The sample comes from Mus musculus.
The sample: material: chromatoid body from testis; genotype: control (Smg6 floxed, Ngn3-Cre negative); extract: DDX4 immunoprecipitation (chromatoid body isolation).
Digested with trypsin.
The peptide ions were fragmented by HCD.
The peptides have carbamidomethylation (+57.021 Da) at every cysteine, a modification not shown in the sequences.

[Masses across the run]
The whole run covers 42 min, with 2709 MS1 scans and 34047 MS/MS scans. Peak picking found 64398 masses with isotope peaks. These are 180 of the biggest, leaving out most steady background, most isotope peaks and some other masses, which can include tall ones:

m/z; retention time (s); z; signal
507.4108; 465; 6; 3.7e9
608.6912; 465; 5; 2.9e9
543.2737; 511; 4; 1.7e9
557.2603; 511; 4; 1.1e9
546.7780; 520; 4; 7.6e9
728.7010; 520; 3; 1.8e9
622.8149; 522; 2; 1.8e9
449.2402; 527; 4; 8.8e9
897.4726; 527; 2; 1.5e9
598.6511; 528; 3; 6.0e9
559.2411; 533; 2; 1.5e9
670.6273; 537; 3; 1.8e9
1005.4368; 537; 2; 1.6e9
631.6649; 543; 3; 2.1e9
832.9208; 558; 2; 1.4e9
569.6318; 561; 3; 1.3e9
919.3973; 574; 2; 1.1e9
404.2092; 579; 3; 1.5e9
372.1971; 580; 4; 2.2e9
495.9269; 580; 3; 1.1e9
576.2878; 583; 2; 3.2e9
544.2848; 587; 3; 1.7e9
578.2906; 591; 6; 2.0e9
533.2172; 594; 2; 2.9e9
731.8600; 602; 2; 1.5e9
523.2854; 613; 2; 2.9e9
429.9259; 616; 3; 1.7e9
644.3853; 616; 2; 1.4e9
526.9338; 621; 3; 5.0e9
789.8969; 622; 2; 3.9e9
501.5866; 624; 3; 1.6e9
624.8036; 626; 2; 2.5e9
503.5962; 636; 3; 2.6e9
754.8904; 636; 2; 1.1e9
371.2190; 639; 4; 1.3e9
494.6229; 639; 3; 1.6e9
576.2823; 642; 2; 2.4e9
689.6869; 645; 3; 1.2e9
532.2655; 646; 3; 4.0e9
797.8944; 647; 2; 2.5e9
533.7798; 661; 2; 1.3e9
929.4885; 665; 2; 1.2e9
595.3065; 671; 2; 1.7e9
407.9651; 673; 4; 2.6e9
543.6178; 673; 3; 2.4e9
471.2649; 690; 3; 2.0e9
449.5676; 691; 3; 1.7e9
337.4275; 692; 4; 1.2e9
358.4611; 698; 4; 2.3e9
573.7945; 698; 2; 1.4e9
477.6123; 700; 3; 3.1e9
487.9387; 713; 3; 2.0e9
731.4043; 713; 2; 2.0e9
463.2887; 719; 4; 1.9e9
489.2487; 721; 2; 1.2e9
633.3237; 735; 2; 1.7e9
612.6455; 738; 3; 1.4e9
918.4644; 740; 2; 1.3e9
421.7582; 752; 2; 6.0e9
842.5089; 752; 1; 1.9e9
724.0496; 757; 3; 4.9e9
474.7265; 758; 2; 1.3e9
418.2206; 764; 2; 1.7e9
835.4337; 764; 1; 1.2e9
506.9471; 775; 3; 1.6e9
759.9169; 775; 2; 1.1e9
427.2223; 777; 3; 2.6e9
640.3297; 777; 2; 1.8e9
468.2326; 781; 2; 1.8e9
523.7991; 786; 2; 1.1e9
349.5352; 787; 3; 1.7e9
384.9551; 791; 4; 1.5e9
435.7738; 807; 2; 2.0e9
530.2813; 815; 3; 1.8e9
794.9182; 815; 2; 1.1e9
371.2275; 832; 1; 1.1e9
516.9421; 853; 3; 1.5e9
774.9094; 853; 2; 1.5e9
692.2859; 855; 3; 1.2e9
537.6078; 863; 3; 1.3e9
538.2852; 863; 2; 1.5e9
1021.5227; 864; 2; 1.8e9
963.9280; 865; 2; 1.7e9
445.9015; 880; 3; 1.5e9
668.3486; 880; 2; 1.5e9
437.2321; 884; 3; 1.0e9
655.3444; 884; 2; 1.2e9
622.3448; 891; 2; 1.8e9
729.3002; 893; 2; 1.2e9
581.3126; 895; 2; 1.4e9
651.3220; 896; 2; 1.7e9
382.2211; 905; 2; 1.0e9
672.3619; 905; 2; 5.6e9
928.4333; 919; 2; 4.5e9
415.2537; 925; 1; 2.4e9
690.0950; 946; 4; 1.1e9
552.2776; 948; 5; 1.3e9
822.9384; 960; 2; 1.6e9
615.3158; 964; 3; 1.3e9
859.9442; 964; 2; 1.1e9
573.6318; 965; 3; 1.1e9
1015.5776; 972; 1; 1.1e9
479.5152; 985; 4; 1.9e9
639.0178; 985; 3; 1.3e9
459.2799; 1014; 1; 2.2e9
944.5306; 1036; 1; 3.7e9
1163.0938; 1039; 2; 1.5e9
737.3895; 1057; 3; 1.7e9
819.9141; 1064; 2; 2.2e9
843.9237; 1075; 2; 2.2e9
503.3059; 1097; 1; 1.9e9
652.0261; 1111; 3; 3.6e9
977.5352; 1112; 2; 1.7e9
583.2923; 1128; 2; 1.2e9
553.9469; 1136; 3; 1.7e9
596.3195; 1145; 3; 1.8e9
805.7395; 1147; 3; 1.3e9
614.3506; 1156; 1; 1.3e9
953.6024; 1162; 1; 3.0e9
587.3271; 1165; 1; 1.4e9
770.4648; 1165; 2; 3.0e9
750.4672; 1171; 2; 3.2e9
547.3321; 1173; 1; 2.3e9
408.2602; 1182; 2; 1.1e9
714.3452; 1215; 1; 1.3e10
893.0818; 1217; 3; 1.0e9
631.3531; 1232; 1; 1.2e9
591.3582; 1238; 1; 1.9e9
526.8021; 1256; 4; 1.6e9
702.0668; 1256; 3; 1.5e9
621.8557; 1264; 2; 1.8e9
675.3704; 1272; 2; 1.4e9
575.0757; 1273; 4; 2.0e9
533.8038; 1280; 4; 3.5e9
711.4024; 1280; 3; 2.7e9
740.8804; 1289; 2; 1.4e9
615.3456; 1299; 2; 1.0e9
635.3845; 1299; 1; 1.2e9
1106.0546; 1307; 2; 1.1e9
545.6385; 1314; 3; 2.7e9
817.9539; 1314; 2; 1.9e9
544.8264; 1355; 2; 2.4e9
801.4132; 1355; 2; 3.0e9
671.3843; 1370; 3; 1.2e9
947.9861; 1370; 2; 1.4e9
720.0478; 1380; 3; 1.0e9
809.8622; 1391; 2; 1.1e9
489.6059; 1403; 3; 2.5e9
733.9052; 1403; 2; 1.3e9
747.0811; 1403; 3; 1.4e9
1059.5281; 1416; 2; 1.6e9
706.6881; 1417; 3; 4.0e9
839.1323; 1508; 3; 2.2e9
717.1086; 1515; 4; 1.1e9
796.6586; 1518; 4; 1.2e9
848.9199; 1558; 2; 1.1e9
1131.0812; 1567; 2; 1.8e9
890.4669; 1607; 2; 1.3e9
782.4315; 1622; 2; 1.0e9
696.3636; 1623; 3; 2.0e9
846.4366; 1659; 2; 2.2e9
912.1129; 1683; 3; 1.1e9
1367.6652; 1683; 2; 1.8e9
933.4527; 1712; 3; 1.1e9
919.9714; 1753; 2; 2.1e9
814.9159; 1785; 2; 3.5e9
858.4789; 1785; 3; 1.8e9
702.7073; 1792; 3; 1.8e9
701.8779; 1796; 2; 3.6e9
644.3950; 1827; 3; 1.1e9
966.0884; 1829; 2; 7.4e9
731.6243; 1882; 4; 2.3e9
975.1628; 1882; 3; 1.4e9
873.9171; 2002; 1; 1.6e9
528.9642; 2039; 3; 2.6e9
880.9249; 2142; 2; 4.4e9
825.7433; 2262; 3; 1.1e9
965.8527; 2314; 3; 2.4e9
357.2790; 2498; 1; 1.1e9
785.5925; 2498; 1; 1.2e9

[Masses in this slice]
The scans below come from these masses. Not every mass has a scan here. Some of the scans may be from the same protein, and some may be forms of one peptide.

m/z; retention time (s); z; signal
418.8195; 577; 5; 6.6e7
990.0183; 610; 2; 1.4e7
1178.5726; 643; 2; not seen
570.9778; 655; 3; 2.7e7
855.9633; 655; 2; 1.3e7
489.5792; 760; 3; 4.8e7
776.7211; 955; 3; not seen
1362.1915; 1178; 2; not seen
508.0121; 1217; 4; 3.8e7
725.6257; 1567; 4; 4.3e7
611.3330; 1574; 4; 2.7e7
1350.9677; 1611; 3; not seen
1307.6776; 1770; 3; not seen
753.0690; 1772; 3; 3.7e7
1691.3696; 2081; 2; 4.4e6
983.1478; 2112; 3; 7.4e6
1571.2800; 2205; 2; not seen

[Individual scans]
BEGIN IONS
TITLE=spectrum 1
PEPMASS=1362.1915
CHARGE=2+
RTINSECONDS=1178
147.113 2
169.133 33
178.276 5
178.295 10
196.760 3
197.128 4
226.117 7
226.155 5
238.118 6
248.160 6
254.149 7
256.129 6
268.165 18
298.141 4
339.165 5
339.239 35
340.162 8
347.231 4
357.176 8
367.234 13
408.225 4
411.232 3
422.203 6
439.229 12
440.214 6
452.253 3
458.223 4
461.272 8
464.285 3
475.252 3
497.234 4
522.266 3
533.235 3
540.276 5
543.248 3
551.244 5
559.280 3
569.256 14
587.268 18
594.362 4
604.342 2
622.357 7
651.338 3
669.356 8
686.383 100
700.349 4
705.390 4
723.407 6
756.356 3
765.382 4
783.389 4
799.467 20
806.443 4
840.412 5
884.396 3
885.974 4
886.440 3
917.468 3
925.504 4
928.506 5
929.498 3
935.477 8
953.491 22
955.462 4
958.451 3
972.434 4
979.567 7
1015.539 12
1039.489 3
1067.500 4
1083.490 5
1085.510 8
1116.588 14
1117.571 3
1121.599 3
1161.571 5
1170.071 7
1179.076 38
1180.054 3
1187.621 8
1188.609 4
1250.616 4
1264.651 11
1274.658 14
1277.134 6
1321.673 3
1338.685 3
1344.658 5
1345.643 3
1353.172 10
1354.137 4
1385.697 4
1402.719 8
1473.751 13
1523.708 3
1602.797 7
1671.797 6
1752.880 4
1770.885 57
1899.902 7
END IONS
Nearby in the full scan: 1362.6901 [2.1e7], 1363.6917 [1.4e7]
Putative peptide: LGPVPSATTEPAEAQSATSELPQNVTK [firm]
Fragment annotation:
- y1 +K, 147.113
- y2 +T, 248.160
- y3 +V, 347.231
- y4 +N, 461.272
- y6 +PQ, 686.383
- y7 +L, 799.467
- y8 +E, 928.506
- y9 +S, 1015.539
- y10 +T, 1116.588
- y11 +A, 1187.621
- y12 +S, 1274.658
- y13 +Q, 1402.719
- y14 +A, 1473.751
- y15 +E, 1602.797
- y17 +PA, 1770.885
- y23(2+), 1179.076
- y25(2+) +PV, 1277.134
- b3 +LGP, 268.165
- b4 +V, 367.234
- b5 +P, 464.285
- b7 +SA, 622.357
- b8 +T, 723.407
- b10 +TE, 953.491
- b13 +PAE, 1250.616
- b14 +A, 1321.673
- y6-17, 669.356
- y13-17, 1385.697
- y17-18, 1752.880
- y23-18(2+), 1170.071
- b7-18, 604.342
- b8-18, 705.390
- b9-18, 806.443
- b10-18, 935.477
- a4, 339.239
- a7, 594.362
- a10, 925.504
- prec-18(2+), 1353.172
- int PV-28, 169.133
- int PV, 197.128
- int PQ, 226.117
- int PSA-18, 238.118
- int GPV, 254.149
- int PSA, 256.129
- int EPA, 298.141
- int PQN, 340.162
- int PSAT, 357.176
- int PQNV, 439.229
- int PVPSA, 452.253
- int PSATT, 458.223
- int PAEAQ, 497.234
- int PQNVT, 540.276
- int PSATTE, 587.268

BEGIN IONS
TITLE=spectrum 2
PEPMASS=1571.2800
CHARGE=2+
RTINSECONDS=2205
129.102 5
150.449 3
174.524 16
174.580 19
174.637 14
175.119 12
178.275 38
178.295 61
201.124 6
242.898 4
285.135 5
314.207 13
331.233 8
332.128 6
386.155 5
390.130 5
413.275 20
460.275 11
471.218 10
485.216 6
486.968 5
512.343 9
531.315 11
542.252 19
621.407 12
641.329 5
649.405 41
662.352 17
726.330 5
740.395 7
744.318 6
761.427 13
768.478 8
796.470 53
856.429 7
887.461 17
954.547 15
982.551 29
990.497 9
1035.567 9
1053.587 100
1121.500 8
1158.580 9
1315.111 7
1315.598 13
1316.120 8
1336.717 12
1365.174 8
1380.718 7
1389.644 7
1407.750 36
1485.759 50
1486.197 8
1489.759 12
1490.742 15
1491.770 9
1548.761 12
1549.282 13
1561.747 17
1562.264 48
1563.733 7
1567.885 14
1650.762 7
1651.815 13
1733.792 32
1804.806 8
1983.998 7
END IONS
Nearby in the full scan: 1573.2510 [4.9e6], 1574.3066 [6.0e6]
Putative peptide: SLLVVHFWAPWAPQCVQMNDVMAELAK selected as M+1 [firm]
Fragment annotation:
- y3 +LAK, 331.233
- y4 +E, 460.275
- y5 +A, 531.315
- y6 +M, 662.352
- y7 +V, 761.427
- y9 +ND, 990.497
- y15, 1733.792
- y22(2+), 1315.111
- b2 +SL, 201.124
- b3 +L, 314.207
- b4 +V, 413.275
- b5 +V, 512.343
- b6 +H, 649.405
- b7 +F, 796.470
- b8 +W, 982.551
- b9 +A, 1053.587
- b11 +PW, 1336.717
- b12 +A, 1407.750
- y1-18, 129.102
- b9-18, 1035.567
- a6, 621.407
- a7, 768.478
- prec-17(2+), 1562.264
- int HF, 285.135
- int MAE, 332.128
- int PQCV, 485.216
- int HFWA, 542.252
- int PQCVQM, 744.318

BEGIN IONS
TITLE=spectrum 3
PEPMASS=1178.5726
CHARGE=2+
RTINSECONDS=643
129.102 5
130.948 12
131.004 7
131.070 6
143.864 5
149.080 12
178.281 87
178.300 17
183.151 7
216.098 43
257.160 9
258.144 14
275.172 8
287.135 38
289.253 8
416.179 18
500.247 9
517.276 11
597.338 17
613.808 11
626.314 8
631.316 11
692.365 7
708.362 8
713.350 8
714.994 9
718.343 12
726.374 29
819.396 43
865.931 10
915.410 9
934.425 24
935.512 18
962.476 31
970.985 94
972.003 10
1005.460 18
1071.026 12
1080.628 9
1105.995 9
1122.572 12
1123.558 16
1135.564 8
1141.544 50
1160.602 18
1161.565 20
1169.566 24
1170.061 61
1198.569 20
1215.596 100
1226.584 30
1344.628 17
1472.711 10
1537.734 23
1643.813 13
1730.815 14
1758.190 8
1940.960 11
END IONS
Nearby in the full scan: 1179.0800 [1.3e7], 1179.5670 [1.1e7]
Putative peptide: SQAEPLSGNKEPLADTSNNQQK [firm]
Fragment annotation:
- y2 +QK, 275.172
- y4 +NQ, 517.276
- y5 +N, 631.316
- y6 +S, 718.343
- y7 +T, 819.396
- y8 +D, 934.425
- y9 +A, 1005.460
- y11 +PL, 1215.596
- y12 +E, 1344.628
- y13 +K, 1472.711
- y15 +GN, 1643.813
- y16 +S, 1730.815
- y16(2+), 865.931
- y18 +PL, 1940.960
- y18(2+), 970.985
- y20(2+) +AE, 1071.026
- b2 +SQ, 216.098
- b3 +A, 287.135
- b4 +E, 416.179
- b6 +PL, 626.314
- b7 +S, 713.350
- b11, 1141.544
- b15, 1537.734
- y1-18, 129.102
- y2-18, 257.160
- y2-17, 258.144
- y4-17, 500.247
- y11-17, 1198.569
- y18-17(2+), 962.476
- b11-18, 1123.558
- prec-18(2+), 1169.566
- prec-17(2+), 1170.061
- int PLSGNK, 597.338

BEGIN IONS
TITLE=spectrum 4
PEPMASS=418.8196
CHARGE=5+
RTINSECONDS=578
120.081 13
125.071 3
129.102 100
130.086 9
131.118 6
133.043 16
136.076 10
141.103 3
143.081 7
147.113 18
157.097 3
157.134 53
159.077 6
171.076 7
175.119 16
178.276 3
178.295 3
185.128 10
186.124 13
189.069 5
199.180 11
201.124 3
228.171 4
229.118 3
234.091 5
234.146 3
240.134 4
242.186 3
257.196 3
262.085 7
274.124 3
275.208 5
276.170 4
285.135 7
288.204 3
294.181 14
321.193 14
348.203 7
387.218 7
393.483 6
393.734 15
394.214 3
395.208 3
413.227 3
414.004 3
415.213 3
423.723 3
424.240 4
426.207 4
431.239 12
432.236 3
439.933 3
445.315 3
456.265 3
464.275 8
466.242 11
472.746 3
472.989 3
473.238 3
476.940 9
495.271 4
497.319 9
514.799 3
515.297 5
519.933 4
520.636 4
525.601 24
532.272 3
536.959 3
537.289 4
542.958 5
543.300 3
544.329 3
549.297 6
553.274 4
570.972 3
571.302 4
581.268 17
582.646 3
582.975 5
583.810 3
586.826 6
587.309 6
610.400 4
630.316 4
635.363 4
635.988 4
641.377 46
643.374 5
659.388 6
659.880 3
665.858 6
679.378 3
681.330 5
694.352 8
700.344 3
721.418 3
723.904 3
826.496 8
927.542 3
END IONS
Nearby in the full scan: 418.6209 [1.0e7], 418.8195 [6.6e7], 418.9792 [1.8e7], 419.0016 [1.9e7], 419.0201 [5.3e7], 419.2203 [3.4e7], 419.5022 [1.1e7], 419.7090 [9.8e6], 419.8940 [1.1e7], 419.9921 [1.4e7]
Putative peptide: ALCTGEKGTGSTTGKPLHFK [firm]
Fragment annotation:
- y1 +K, 147.113
- y2 +F, 294.181
- y3 +H, 431.239
- y4 +L, 544.329
- y5 +P, 641.377
- y5(2+), 321.193
- y7 +GK, 826.496
- y7(3+), 276.170
- y8 +T, 927.542
- y8(2+), 464.275
- y9(2+) +T, 514.799
- y11(2+) +GS, 586.826
- y13(2+) +GT, 665.858
- y17(3+), 582.646
- y18(3+) +C, 635.988
- b2 +AL, 185.128
- y1-18, 129.102
- y1-17, 130.086
- y3-18, 413.227
- a2, 157.134
- prec-18(5+), 415.213
- int PLH, 348.203
- int PLHF, 495.271
- imm. F, 120.081
- imm. C(cam), 133.043

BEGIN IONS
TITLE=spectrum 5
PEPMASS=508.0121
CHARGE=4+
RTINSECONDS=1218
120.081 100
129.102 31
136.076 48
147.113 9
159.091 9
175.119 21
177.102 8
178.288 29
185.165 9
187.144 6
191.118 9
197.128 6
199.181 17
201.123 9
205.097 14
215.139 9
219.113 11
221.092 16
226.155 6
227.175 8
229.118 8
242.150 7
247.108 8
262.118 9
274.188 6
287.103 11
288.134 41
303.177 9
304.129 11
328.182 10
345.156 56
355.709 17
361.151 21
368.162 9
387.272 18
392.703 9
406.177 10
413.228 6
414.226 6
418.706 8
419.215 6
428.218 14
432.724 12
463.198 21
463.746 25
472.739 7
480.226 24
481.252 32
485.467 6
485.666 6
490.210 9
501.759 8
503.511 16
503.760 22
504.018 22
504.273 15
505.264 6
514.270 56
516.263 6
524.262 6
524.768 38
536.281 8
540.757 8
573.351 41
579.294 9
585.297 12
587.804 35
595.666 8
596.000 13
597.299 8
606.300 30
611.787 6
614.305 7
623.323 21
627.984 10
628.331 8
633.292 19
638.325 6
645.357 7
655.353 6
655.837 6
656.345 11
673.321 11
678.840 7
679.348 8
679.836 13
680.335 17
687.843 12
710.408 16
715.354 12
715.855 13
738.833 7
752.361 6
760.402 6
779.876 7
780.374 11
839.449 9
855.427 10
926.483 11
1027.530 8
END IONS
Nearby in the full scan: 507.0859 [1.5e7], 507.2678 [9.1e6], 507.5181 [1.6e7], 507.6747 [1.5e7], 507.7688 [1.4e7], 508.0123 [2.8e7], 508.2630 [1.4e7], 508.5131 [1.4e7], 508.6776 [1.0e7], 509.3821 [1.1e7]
Putative peptide: FKHLEEAFTSEHWLVR [firm]
Fragment annotation:
- y1 +R, 175.119
- y2 +V, 274.188
- y3 +L, 387.272
- y4 +W, 573.351
- y5 +H, 710.408
- y5(2+), 355.709
- y6 +E, 839.449
- y7 +S, 926.483
- y7(2+), 463.746
- y8 +T, 1027.530
- y8(2+), 514.270
- y9(2+) +F, 587.804
- y10(2+) +A, 623.323
- y11(2+) +E, 687.843
- y12(2+) +E, 752.361
- y14(3+) +HL, 585.297
- y15(3+) +K, 627.984
- b3 +FKH, 413.228
- b5 +LE, 655.353
- b5(2+), 328.182
- b6(2+) +E, 392.703
- b7 +A, 855.427
- b7(2+), 428.218
- b8(2+) +F, 501.759
- y8-18(2+), 505.264
- y9-17(2+), 579.294
- y11-18(2+), 678.840
- b5-17, 638.325
- b7-18(2+), 419.215
- prec-18(4+), 503.511
- prec-17(4+), 503.760
- imm. F, 120.081
- imm. W, 159.091
- y11-18(2+) 13C, 679.348

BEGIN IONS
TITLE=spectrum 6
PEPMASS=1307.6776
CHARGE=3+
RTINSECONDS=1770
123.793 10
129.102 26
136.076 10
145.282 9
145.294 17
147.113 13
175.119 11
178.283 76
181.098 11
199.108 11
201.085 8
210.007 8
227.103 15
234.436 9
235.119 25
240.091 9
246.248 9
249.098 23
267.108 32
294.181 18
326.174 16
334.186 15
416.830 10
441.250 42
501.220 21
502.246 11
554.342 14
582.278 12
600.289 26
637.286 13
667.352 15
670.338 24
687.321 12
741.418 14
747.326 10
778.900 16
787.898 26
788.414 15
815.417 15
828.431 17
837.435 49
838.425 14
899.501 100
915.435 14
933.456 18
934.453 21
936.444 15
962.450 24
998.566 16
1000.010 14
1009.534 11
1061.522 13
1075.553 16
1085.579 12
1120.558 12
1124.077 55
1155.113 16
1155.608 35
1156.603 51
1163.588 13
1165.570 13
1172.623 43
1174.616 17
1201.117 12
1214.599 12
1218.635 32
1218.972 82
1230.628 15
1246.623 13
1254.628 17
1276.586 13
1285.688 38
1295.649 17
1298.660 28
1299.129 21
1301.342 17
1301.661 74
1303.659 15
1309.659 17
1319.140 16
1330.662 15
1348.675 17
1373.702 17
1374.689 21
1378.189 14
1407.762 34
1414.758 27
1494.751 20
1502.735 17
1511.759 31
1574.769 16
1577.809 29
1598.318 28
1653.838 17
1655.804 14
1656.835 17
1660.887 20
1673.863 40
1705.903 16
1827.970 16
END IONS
Putative peptide: EHPHVSFVKLEAEAVPEVSEKYEISSVPTFLFFK selected as M+1 [firm]
Fragment annotation:
- y1 +K, 147.113
- y2 +F, 294.181
- y3 +F, 441.250
- y4 +L, 554.342
- y7 +PTF, 899.501
- y8 +V, 998.566
- y10 +SS, 1172.623
- y12 +EI, 1414.758
- y13 +Y, 1577.809
- y14 +K, 1705.903
- y18(2+), 1075.553
- y19(2+) +P, 1124.077
- y24(2+), 1373.702
- y29(2+), 1660.887
- y32(3+) +PHV, 1218.635
- b2 +EH, 267.108
- b4 +PH, 501.220
- b5 +V, 600.289
- b6 +S, 687.321
- b8 +FV, 933.456
- b10 +KL, 1174.616
- b11 +E, 1303.659
- b12 +A, 1374.689
- b14 +EA, 1574.769
- b14(2+), 787.898
- b15 +V, 1673.863
- b15(2+), 837.435
- b18(2+) +PEV, 1000.010
- y1-18, 129.102
- y10-17, 1155.608
- b2-18, 249.098
- b5-18, 582.278
- b8-18, 915.435
- b11-18, 1285.688
- b14-18(2+), 778.900
- b15-17, 1656.835
- b15-18(2+), 828.431
- b21-17(2+), 1163.588
- b23-17(2+), 1309.659
- b27-17(2+), 1502.735
- prec-18(3+), 1301.342
- prec-17(3+), 1301.661
- int PT-18, 181.098
- int PT, 199.108
- int EA, 201.085
- int PE, 227.103
- int HP, 235.119
- int PHV, 334.186
- int PHVSFV, 667.352
- int PEVSEK, 670.338
- imm. Y, 136.076
- b8 13C, 934.453
- y10-17 13C, 1156.603
- y32(3+) 13C, 1218.972

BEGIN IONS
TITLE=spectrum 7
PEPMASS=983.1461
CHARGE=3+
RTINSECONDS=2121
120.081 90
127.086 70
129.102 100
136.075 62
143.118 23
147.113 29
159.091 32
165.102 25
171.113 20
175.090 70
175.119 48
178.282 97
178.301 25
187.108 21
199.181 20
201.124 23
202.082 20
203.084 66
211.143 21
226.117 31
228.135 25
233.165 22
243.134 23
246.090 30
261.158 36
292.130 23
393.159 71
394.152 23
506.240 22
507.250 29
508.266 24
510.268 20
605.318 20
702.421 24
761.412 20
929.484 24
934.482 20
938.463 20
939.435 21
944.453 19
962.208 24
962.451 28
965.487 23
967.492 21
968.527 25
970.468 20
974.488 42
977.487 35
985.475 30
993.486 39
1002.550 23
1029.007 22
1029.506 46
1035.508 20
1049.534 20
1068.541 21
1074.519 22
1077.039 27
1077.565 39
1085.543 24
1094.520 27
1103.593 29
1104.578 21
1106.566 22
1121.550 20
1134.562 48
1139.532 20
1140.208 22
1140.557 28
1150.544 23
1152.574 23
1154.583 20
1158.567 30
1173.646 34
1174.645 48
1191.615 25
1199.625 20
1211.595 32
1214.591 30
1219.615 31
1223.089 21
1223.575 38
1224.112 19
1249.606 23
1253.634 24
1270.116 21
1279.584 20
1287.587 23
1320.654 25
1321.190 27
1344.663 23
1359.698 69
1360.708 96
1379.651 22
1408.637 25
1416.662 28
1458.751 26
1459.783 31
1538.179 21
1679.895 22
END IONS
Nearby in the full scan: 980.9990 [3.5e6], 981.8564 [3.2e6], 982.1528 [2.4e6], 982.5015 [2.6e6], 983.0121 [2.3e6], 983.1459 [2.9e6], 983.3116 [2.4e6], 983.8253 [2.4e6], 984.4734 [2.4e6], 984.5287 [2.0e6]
Putative peptide: FCTTGIDGAMTIWDFKTLESSIQGLR [good]
Fragment annotation:
- y1 +R, 175.119
- y9, 1002.550
- y10 +T, 1103.593
- y14, 1679.895
- y19(2+), 1077.039
- y20(2+) +D, 1134.562
- y22(2+) +GI, 1219.615
- y23(2+) +T, 1270.116
- y24(2+) +T, 1320.654
- b19(2+), 1094.520
- y19-17(2+), 1068.541
- prec-17(3+), 977.487
- imm. F, 120.081
- imm. W, 159.091

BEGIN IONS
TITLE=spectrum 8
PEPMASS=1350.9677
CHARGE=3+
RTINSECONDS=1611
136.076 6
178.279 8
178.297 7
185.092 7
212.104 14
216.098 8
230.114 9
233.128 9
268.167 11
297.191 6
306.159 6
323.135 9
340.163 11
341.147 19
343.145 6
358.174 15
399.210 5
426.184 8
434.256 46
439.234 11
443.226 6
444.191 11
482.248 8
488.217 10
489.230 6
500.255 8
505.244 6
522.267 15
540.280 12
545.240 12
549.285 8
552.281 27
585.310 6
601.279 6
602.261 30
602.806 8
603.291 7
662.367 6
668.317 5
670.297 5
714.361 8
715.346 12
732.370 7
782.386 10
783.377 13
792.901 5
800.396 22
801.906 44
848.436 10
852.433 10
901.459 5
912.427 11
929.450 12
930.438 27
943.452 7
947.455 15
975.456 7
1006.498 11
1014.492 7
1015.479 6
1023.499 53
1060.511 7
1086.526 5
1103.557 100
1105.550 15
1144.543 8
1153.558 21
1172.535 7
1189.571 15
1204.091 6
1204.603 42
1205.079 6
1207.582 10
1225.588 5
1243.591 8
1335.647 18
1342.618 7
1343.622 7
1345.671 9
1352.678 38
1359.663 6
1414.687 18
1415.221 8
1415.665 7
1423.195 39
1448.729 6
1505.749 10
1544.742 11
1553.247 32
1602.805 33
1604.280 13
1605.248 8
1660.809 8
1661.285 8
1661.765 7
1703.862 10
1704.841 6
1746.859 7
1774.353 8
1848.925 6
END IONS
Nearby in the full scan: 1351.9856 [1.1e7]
Putative peptide: (pyro)-QTQFGGLNTP(ox)YPGGLNTPYPGGMTPGLMTPGTGELDMRK [tentative]; (pyro)-QTQFGGLNTPYP(ox)GGLNTPYPGGMTPGLMTPGTGELDMRK [tentative]
The peaks do not settle the modification site.
Fragment annotation (first sequence):
- y3 +MRK, 434.256
- y4 +D, 549.285
- y5 +L, 662.367
- y7 +GE, 848.436
- y9 +GT, 1006.498
- y10 +P, 1103.557
- y10(2+), 552.281
- y11 +T, 1204.603
- y11(2+), 602.806
- y12 +M, 1335.647
- y13 +L, 1448.729
- y14 +G, 1505.749
- y15 +P, 1602.805
- y15(2+), 801.906
- y16 +T, 1703.862
- y16(2+), 852.433
- y20(2+), 1023.499
- y22(2+) +PY, 1153.558
- y23(2+) +T, 1204.091
- y28(2+), 1423.195
- b3 +(pyro)-QTQ, 341.147
- b4 +F, 488.217
- b5 +G, 545.240
- b6 +G, 602.261
- b7 +L, 715.346
- b9 +NT, 930.438
- y10-17, 1086.526
- y15-18(2+), 792.901
- y20-18(2+), 1014.492
- y22-18(2+), 1144.543
- y28-17(2+), 1414.687
- b3-18, 323.135
- b9-18, 912.427
- b13-18, 1342.618
- a2, 185.092
- int PGG, 212.104
- int NT, 216.098
- int TQ, 230.114
- int PGL, 268.167
- int PGGM, 343.145
- int PGLM, 399.210
- int PGGLN, 439.234
- int PGGMT, 444.191
- int PGLMT, 500.255
- int PGGLNT, 540.280
- imm. Y, 136.076
- b13-18 13C, 1343.622

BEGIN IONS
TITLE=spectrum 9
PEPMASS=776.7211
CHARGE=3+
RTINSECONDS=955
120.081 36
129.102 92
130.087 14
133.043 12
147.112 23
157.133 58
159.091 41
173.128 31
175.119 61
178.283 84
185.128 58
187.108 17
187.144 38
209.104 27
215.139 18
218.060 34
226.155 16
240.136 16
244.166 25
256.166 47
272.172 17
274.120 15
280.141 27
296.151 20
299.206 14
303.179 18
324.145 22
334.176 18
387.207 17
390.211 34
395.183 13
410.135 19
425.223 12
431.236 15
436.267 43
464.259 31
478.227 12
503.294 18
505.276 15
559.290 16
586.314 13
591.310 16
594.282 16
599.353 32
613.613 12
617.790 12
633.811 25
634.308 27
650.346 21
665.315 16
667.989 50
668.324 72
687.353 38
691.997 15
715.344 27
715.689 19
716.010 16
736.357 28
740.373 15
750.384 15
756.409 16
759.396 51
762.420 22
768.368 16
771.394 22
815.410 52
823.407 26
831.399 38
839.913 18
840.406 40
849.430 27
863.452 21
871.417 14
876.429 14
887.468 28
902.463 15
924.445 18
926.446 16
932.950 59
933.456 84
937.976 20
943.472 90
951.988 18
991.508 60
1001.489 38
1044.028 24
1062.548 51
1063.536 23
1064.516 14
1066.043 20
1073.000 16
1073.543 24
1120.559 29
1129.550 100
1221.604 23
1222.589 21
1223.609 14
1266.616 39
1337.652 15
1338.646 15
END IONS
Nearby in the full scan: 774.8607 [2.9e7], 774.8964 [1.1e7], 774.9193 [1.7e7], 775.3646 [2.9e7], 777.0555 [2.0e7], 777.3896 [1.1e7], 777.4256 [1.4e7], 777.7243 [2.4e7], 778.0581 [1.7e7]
Putative peptide: AIAAHWQAAAAHWQQQQQQR [firm]
Fragment annotation:
- y1 +R, 175.119
- y2 +Q, 303.179
- y3 +Q, 431.236
- y4 +Q, 559.290
- y5 +Q, 687.353
- y6 +Q, 815.410
- y7 +Q, 943.472
- y8 +W, 1129.550
- y9 +H, 1266.616
- y9(2+), 633.811
- y10 +A, 1337.652
- y12(2+) +AA, 740.373
- y14(2+) +QA, 839.913
- y15(2+) +W, 932.950
- y16(2+) +H, 1001.489
- y18(3+) +AA, 715.344
- b2 +AI, 185.128
- b3 +A, 256.166
- b5 +AH, 464.259
- b6 +W, 650.346
- b8 +QA, 849.430
- b8(2+), 425.223
- b10 +AA, 991.508
- b11 +A, 1062.548
- y7-17, 926.446
- y14-17(2+), 831.399
- y15-17(2+), 924.445
- y19-17(2+), 1120.559
- b9-18, 902.463
- b12-18(2+), 591.310
- b16-18(2+), 876.429
- a2, 157.133
- a5, 436.267
- int AH, 209.104
- int AAH, 280.141
- int HW-28, 296.151
- int HW, 324.145
- int AHW, 395.183
- imm. W, 159.091
- y9(2+) 13C, 634.308
- y15(2+) 13C, 933.456
- y10 13C, 1338.646

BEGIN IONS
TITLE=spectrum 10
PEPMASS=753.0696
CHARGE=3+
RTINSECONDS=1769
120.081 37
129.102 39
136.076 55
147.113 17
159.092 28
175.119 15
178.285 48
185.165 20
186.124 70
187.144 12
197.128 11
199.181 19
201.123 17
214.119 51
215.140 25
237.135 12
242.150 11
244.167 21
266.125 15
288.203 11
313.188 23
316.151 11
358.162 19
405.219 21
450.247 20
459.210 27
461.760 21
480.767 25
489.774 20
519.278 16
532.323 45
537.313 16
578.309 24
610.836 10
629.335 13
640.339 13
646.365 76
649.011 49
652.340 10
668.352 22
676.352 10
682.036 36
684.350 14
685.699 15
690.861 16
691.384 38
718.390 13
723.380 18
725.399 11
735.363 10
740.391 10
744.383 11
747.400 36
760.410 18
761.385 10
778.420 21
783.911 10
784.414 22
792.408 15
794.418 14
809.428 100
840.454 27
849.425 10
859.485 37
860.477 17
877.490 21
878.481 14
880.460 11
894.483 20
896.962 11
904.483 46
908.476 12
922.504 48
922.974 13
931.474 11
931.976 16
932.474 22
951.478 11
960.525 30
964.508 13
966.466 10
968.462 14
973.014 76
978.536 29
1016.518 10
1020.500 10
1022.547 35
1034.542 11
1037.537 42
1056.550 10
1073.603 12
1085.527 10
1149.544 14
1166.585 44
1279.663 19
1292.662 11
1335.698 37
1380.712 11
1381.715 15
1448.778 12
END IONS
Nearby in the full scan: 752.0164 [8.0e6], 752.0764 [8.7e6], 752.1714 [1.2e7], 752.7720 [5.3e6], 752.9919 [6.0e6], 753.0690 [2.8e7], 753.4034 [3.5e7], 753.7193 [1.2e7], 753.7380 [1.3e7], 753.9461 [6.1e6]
Putative peptide: NVVHQLSVTLEDLYNGATRK [firm]
Fragment annotation:
- y1 +K, 147.113
- y5, 532.323
- y6 +N, 646.365
- y7 +Y, 809.428
- y7(2+), 405.219
- y8 +L, 922.504
- y8(2+), 461.760
- y9 +D, 1037.537
- y9(2+), 519.278
- y10 +E, 1166.585
- y11 +L, 1279.663
- y11(2+), 640.339
- y12 +T, 1380.712
- y12(2+), 690.861
- y13(2+) +V, 740.391
- y14(2+) +S, 783.911
- y15(2+) +L, 840.454
- y16(2+) +Q, 904.483
- y17(2+) +H, 973.014
- y17(3+), 649.011
- y18(2+) +V, 1022.547
- y18(3+), 682.036
- b2 +NV, 214.119
- b3 +V, 313.188
- b4 +H, 450.247
- b5 +Q, 578.309
- b6 +L, 691.384
- b7 +S, 778.420
- b8 +V, 877.490
- b9 +T, 978.536
- b9(2+), 489.774
- b11(2+) +LE, 610.836
- b12 +D, 1335.698
- b12(2+), 668.352
- b13 +L, 1448.778
- y1-18, 129.102
- y6-17, 629.335
- y7-17, 792.408
- y9-17, 1020.500
- y10-17, 1149.544
- y17-17(2+), 964.508
- b7-18, 760.410
- b7-17, 761.385
- b8-18, 859.485
- b8-17, 860.477
- b9-18, 960.525
- b9-18(2+), 480.767
- b10-18, 1073.603
- b10-18(2+), 537.313
- a2, 186.124
- prec-17(3+), 747.400
- int TL-28, 187.144
- int TL-18, 197.128
- int LS, 201.123
- int TL, 215.140
- int VH, 237.135
- int QL, 242.150
- int HQ, 266.125
- int LED, 358.162
- int TLED, 459.210
- imm. Y, 136.076
- y12 13C, 1381.715

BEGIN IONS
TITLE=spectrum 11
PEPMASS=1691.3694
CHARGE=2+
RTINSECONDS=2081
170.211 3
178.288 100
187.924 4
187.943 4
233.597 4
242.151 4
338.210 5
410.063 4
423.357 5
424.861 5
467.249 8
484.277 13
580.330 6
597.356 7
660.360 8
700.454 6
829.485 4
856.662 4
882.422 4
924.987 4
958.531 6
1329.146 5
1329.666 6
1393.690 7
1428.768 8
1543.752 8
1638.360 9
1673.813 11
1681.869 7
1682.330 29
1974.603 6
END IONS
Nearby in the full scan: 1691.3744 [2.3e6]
Putative peptide: QILEILNSTGVEYETFDILEDEEVRQGLK selected as M+1 [good]
Fragment annotation:
- y6, 700.454
- y7 +E, 829.485
- y8 +E, 958.531
- y12, 1428.768
- b2 +QI, 242.151
- b4 +LE, 484.277
- b5 +I, 597.356
- b3-17, 338.210
- b4-17, 467.249
- b5-17, 580.330
- b15-17, 1673.813
- prec-18(2+), 1681.869
- prec-17(2+), 1682.330

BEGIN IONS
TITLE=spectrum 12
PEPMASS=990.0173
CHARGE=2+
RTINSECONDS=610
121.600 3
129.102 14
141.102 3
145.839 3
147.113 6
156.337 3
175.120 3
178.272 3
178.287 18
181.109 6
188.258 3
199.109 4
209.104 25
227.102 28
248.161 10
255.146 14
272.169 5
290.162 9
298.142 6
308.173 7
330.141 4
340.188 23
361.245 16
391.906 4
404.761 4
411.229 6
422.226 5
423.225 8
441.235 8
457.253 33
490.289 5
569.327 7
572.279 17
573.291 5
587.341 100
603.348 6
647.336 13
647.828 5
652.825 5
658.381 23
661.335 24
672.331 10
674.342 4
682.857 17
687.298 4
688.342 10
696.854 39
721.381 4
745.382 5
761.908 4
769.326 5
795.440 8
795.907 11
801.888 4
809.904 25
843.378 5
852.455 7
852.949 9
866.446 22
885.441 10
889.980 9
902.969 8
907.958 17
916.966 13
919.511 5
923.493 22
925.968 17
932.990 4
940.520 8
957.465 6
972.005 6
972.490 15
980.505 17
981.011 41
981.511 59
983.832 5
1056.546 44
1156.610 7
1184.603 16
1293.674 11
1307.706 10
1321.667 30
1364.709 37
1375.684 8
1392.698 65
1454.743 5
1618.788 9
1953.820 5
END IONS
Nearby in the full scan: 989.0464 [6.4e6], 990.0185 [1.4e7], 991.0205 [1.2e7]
Putative peptide: NSQKVDRLDGAHAPELTK [firm]
Fragment annotation:
- y1 +K, 147.113
- y2 +T, 248.161
- y3 +L, 361.245
- y4 +E, 490.289
- y5 +P, 587.341
- y6 +A, 658.381
- y7 +H, 795.440
- y9 +GA, 923.493
- y12 +RLD, 1307.706
- y17(2+), 932.990
- b3 +NSQ, 330.141
- b6 +KVD, 672.331
- b9 +RLD, 1056.546
- b11 +GA, 1184.603
- b12 +H, 1321.667
- b12(2+), 661.335
- b13 +A, 1392.698
- b13(2+), 696.854
- b14(2+) +P, 745.382
- b15 +E, 1618.788
- b15(2+), 809.904
- b16(2+) +L, 866.446
- b17(2+) +T, 916.966
- y1-18, 129.102
- y5-18, 569.327
- b12-17(2+), 652.825
- b13-17, 1375.684
- b13-17(2+), 688.342
- b17-18(2+), 907.958
- a11, 1156.610
- a12, 1293.674
- a13, 1364.709
- prec-18(2+), 981.011
- prec-17(2+), 981.511
- int AH-28, 181.109
- int PE-28, 199.109
- int AH, 209.104
- int PE, 227.102
- int APE, 298.142
- int PEL, 340.188
- int PELT, 441.235

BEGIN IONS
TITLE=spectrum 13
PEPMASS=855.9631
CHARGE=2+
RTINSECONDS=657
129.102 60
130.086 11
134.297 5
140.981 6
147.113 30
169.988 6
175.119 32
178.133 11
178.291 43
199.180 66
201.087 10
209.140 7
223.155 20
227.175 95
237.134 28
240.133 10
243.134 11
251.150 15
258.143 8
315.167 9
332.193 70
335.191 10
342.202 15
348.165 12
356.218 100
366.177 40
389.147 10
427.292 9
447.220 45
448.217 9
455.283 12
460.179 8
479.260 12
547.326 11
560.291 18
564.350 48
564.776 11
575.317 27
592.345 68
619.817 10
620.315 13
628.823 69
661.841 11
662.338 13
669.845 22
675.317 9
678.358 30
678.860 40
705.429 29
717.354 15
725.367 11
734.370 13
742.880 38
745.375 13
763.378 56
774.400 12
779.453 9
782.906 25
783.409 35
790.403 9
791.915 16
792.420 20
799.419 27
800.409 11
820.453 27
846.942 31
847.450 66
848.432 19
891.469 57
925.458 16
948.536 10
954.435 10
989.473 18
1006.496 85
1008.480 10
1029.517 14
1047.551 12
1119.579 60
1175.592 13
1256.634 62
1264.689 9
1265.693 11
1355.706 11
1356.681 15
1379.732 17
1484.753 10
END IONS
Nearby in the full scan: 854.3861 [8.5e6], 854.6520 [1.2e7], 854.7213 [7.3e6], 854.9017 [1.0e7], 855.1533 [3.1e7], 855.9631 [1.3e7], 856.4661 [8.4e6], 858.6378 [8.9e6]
Putative peptide: ILEVHIDKGMKDGQK [firm]
Fragment annotation:
- y1 +K, 147.113
- y3 +GQ, 332.193
- y4 +D, 447.220
- y5 +K, 575.317
- y7 +GM, 763.378
- y8 +K, 891.469
- y9 +D, 1006.496
- y10 +I, 1119.579
- y10(2+), 560.291
- y11 +H, 1256.634
- y11(2+), 628.823
- y12 +V, 1355.706
- y12(2+), 678.358
- y13 +E, 1484.753
- y13(2+), 742.880
- y14(2+) +L, 799.419
- b2 +IL, 227.175
- b3 +E, 356.218
- b4 +V, 455.283
- b5 +H, 592.345
- b6 +I, 705.429
- b7 +D, 820.453
- b8 +K, 948.536
- b11 +GMK, 1264.689
- b12 +D, 1379.732
- b14(2+) +GQ, 782.906
- y1-18, 129.102
- y1-17, 130.086
- y2-17, 258.143
- y3-17, 315.167
- y7-18, 745.375
- y9-17, 989.473
- y11-18(2+), 619.817
- y11-17(2+), 620.315
- y12-17(2+), 669.845
- y13-17(2+), 734.370
- b14-17(2+), 774.400
- a2, 199.180
- a4, 427.292
- a5, 564.350
- prec-17(2+), 847.450
- int VH-28, 209.140
- int HI-28, 223.155
- int VH, 237.134
- int LE, 243.134
- int HI, 251.150
- int LEV, 342.202
- int EVH-18, 348.165
- int EVH, 366.177
- int LEVH, 479.260
- y12(2+) 13C, 678.860
- b14(2+) 13C, 783.409
- b11 13C, 1265.693

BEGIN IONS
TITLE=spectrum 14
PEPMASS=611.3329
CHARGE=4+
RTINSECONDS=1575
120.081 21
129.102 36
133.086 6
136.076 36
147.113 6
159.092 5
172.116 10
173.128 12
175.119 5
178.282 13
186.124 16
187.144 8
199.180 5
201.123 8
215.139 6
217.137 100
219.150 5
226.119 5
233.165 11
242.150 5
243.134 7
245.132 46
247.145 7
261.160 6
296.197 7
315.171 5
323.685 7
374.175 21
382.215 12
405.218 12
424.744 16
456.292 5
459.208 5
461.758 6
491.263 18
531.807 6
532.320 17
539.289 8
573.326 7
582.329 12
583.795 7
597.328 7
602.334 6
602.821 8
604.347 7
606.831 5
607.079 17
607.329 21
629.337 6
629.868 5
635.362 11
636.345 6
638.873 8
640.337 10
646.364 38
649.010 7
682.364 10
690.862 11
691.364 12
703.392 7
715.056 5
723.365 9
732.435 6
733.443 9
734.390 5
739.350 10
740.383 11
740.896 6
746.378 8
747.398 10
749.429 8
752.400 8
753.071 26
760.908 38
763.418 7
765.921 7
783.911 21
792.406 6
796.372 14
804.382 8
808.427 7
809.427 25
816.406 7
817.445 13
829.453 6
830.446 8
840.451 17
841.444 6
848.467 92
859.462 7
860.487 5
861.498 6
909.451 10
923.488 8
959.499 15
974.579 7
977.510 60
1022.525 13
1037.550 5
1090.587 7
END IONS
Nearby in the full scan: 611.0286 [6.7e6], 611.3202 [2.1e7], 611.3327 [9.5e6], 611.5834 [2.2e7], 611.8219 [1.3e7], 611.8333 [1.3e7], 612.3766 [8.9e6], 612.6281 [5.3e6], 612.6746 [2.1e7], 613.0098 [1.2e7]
Against scan 10, the neutral mass is about 185.12 Da heavier. Recurring here: that scan's y7, y7(2+), y8(2+), y11(2+), y12(2+), y14(2+), y15(2+) and y17(3+). Moved by the same mass, divided by the ion's charge: scan 10's b4 to 635.362 (b6 here), b5 to 763.418 (b7 here), b9(2+) to 582.329 (b11(2+) here), b11(2+) to 703.392 (b13(2+) here), b12(2+) to 760.908 (b14(2+) here).
Putative peptide: GKNVVHQLSVTLEDLYNGATRK [firm]
Fragment annotation:
- y1 +K, 147.113
- y5, 532.320
- y6 +N, 646.364
- y6(2+), 323.685
- y7 +Y, 809.427
- y7(2+), 405.218
- y8(2+) +L, 461.758
- y10(2+) +ED, 583.795
- y11(2+) +L, 640.337
- y12(2+) +T, 690.862
- y14(2+) +SV, 783.911
- y15(2+) +L, 840.451
- y17(3+) +HQ, 649.010
- y19(3+) +VV, 715.056
- y20(3+) +N, 753.071
- b2 +GK, 186.124
- b6, 635.362
- b7 +Q, 763.418
- b7(2+), 382.215
- b10(2+) +LSV, 531.807
- b11(2+) +T, 582.329
- b12(2+) +L, 638.873
- b13(2+) +E, 703.392
- b14(2+) +D, 760.908
- b15(2+) +L, 817.445
- y1-18, 129.102
- y6-17, 629.337
- y6-17(2+), 315.171
- y7-17, 792.406
- b11-18(2+), 573.326
- b12-18(2+), 629.868
- b14-17(2+), 752.400
- prec-18(4+), 606.831
- prec-17(4+), 607.079
- int TLED, 459.208
- imm. Y, 136.076
- prec-17(4+) 13C, 607.329
- y12(2+) 13C, 691.364
Likely co-fragmented peptide: MIEPFLGTWK (2+), giving b2 245.132, b3 374.175, y4 491.263, y5 604.347, y7 848.467, y8 977.510, y9 1090.587

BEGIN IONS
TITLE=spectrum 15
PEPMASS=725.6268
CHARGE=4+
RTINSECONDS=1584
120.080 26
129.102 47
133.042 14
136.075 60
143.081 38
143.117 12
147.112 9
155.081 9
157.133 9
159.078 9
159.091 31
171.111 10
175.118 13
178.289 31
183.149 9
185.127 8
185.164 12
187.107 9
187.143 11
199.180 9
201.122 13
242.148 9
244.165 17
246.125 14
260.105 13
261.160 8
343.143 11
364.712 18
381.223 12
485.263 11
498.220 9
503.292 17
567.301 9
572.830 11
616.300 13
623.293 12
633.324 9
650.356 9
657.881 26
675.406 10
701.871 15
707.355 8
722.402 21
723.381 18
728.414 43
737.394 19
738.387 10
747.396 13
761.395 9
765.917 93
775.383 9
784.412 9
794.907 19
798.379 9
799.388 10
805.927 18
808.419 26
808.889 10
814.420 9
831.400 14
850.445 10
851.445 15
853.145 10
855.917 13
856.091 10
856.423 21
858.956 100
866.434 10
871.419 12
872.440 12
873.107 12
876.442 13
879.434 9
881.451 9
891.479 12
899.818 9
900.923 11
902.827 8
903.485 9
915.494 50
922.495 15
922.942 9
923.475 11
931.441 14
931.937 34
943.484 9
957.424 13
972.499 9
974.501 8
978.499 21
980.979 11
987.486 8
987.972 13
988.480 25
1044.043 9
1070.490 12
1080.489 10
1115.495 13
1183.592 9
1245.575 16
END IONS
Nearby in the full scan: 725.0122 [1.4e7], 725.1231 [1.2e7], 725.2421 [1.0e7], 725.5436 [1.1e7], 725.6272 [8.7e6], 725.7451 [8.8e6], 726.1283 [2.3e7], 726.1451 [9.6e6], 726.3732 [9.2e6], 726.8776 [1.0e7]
Putative peptide: ALQECPNSGILWSEAVFLEARPQRK [good]
Fragment annotation:
- y1 +K, 147.112
- y9(2+), 572.830
- y11(2+) +AV, 657.881
- y12(2+) +E, 722.402
- y13(2+) +S, 765.917
- y14(2+) +W, 858.956
- y15(2+) +L, 915.494
- y24(3+), 943.484
- b2 +AL, 185.127
- b10, 1070.490
- y1-18, 129.102
- y14-17(2+), 850.445
- a2, 157.133
- imm. F, 120.080
- imm. C(cam), 133.042
- imm. W, 159.091

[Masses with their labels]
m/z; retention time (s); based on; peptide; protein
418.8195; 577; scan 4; ALCTGEKGTGSTTGKPLHFK; Ppid
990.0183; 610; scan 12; NSQKVDRLDGAHAPELTK; Glrx3
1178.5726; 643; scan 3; SQAEPLSGNKEPLADTSNNQQK; Ylpm1
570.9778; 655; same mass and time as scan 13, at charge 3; ILEVHIDKGMKDGQK; Dnaja1
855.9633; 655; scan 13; ILEVHIDKGMKDGQK; Dnaja1
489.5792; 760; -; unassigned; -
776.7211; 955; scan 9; AIAAHWQAAAAHWQQQQQQR; Ylpm1
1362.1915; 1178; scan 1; LGPVPSATTEPAEAQSATSELPQNVTK; Rbm26
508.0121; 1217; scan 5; FKHLEEAFTSEHWLVR; Stt3b
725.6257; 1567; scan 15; ALQECPNSGILWSEAVFLEARPQRK; Prpf6
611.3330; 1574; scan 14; GKNVVHQLSVTLEDLYNGATRK; Dnaja1
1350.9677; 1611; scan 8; (pyro)-QTQFGGLNTP(ox)YPGGLNTPYPGGMTPGLMTPGTGELDMRK (site uncertain); Prpf6
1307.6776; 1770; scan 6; EHPHVSFVKLEAEAVPEVSEKYEISSVPTFLFFK selected as M+1; Glrx3
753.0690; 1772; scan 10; NVVHQLSVTLEDLYNGATRK; Dnaja1
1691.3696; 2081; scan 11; QILEILNSTGVEYETFDILEDEEVRQGLK selected as M+1; Glrx3
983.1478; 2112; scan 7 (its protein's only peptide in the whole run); FCTTGIDGAMTIWDFKTLESSIQGLR; Arpc1a (rests on one peptide)
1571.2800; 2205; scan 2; SLLVVHFWAPWAPQCVQMNDVMAELAK selected as M+1; Glrx3

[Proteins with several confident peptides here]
- Scans 2, 6, 11 and 12: 4 peptides of Glutaredoxin-3 (Glrx3, Q9CQM9). These scans cover residues 34-112 and 268-296 of its 337 residues.
- Scans 3 and 9: 2 peptides of YLP motif-containing protein 1 (Ylpm1, D3YWX2). These scans cover residues 389-408 and 853-874 of its 2139 residues.
- Scans 8 and 15: 2 peptides of Pre-mRNA-processing factor 6 (Prpf6, Q91YR7). These scans cover residues 204-242 and 803-827 of its 941 residues.
- Scans 10, 13 and 14: 3 peptides of DnaJ homolog subfamily A member 1 (Dnaja1, P63037). These scans cover residues 104-125 and 207-221 of its 397 residues.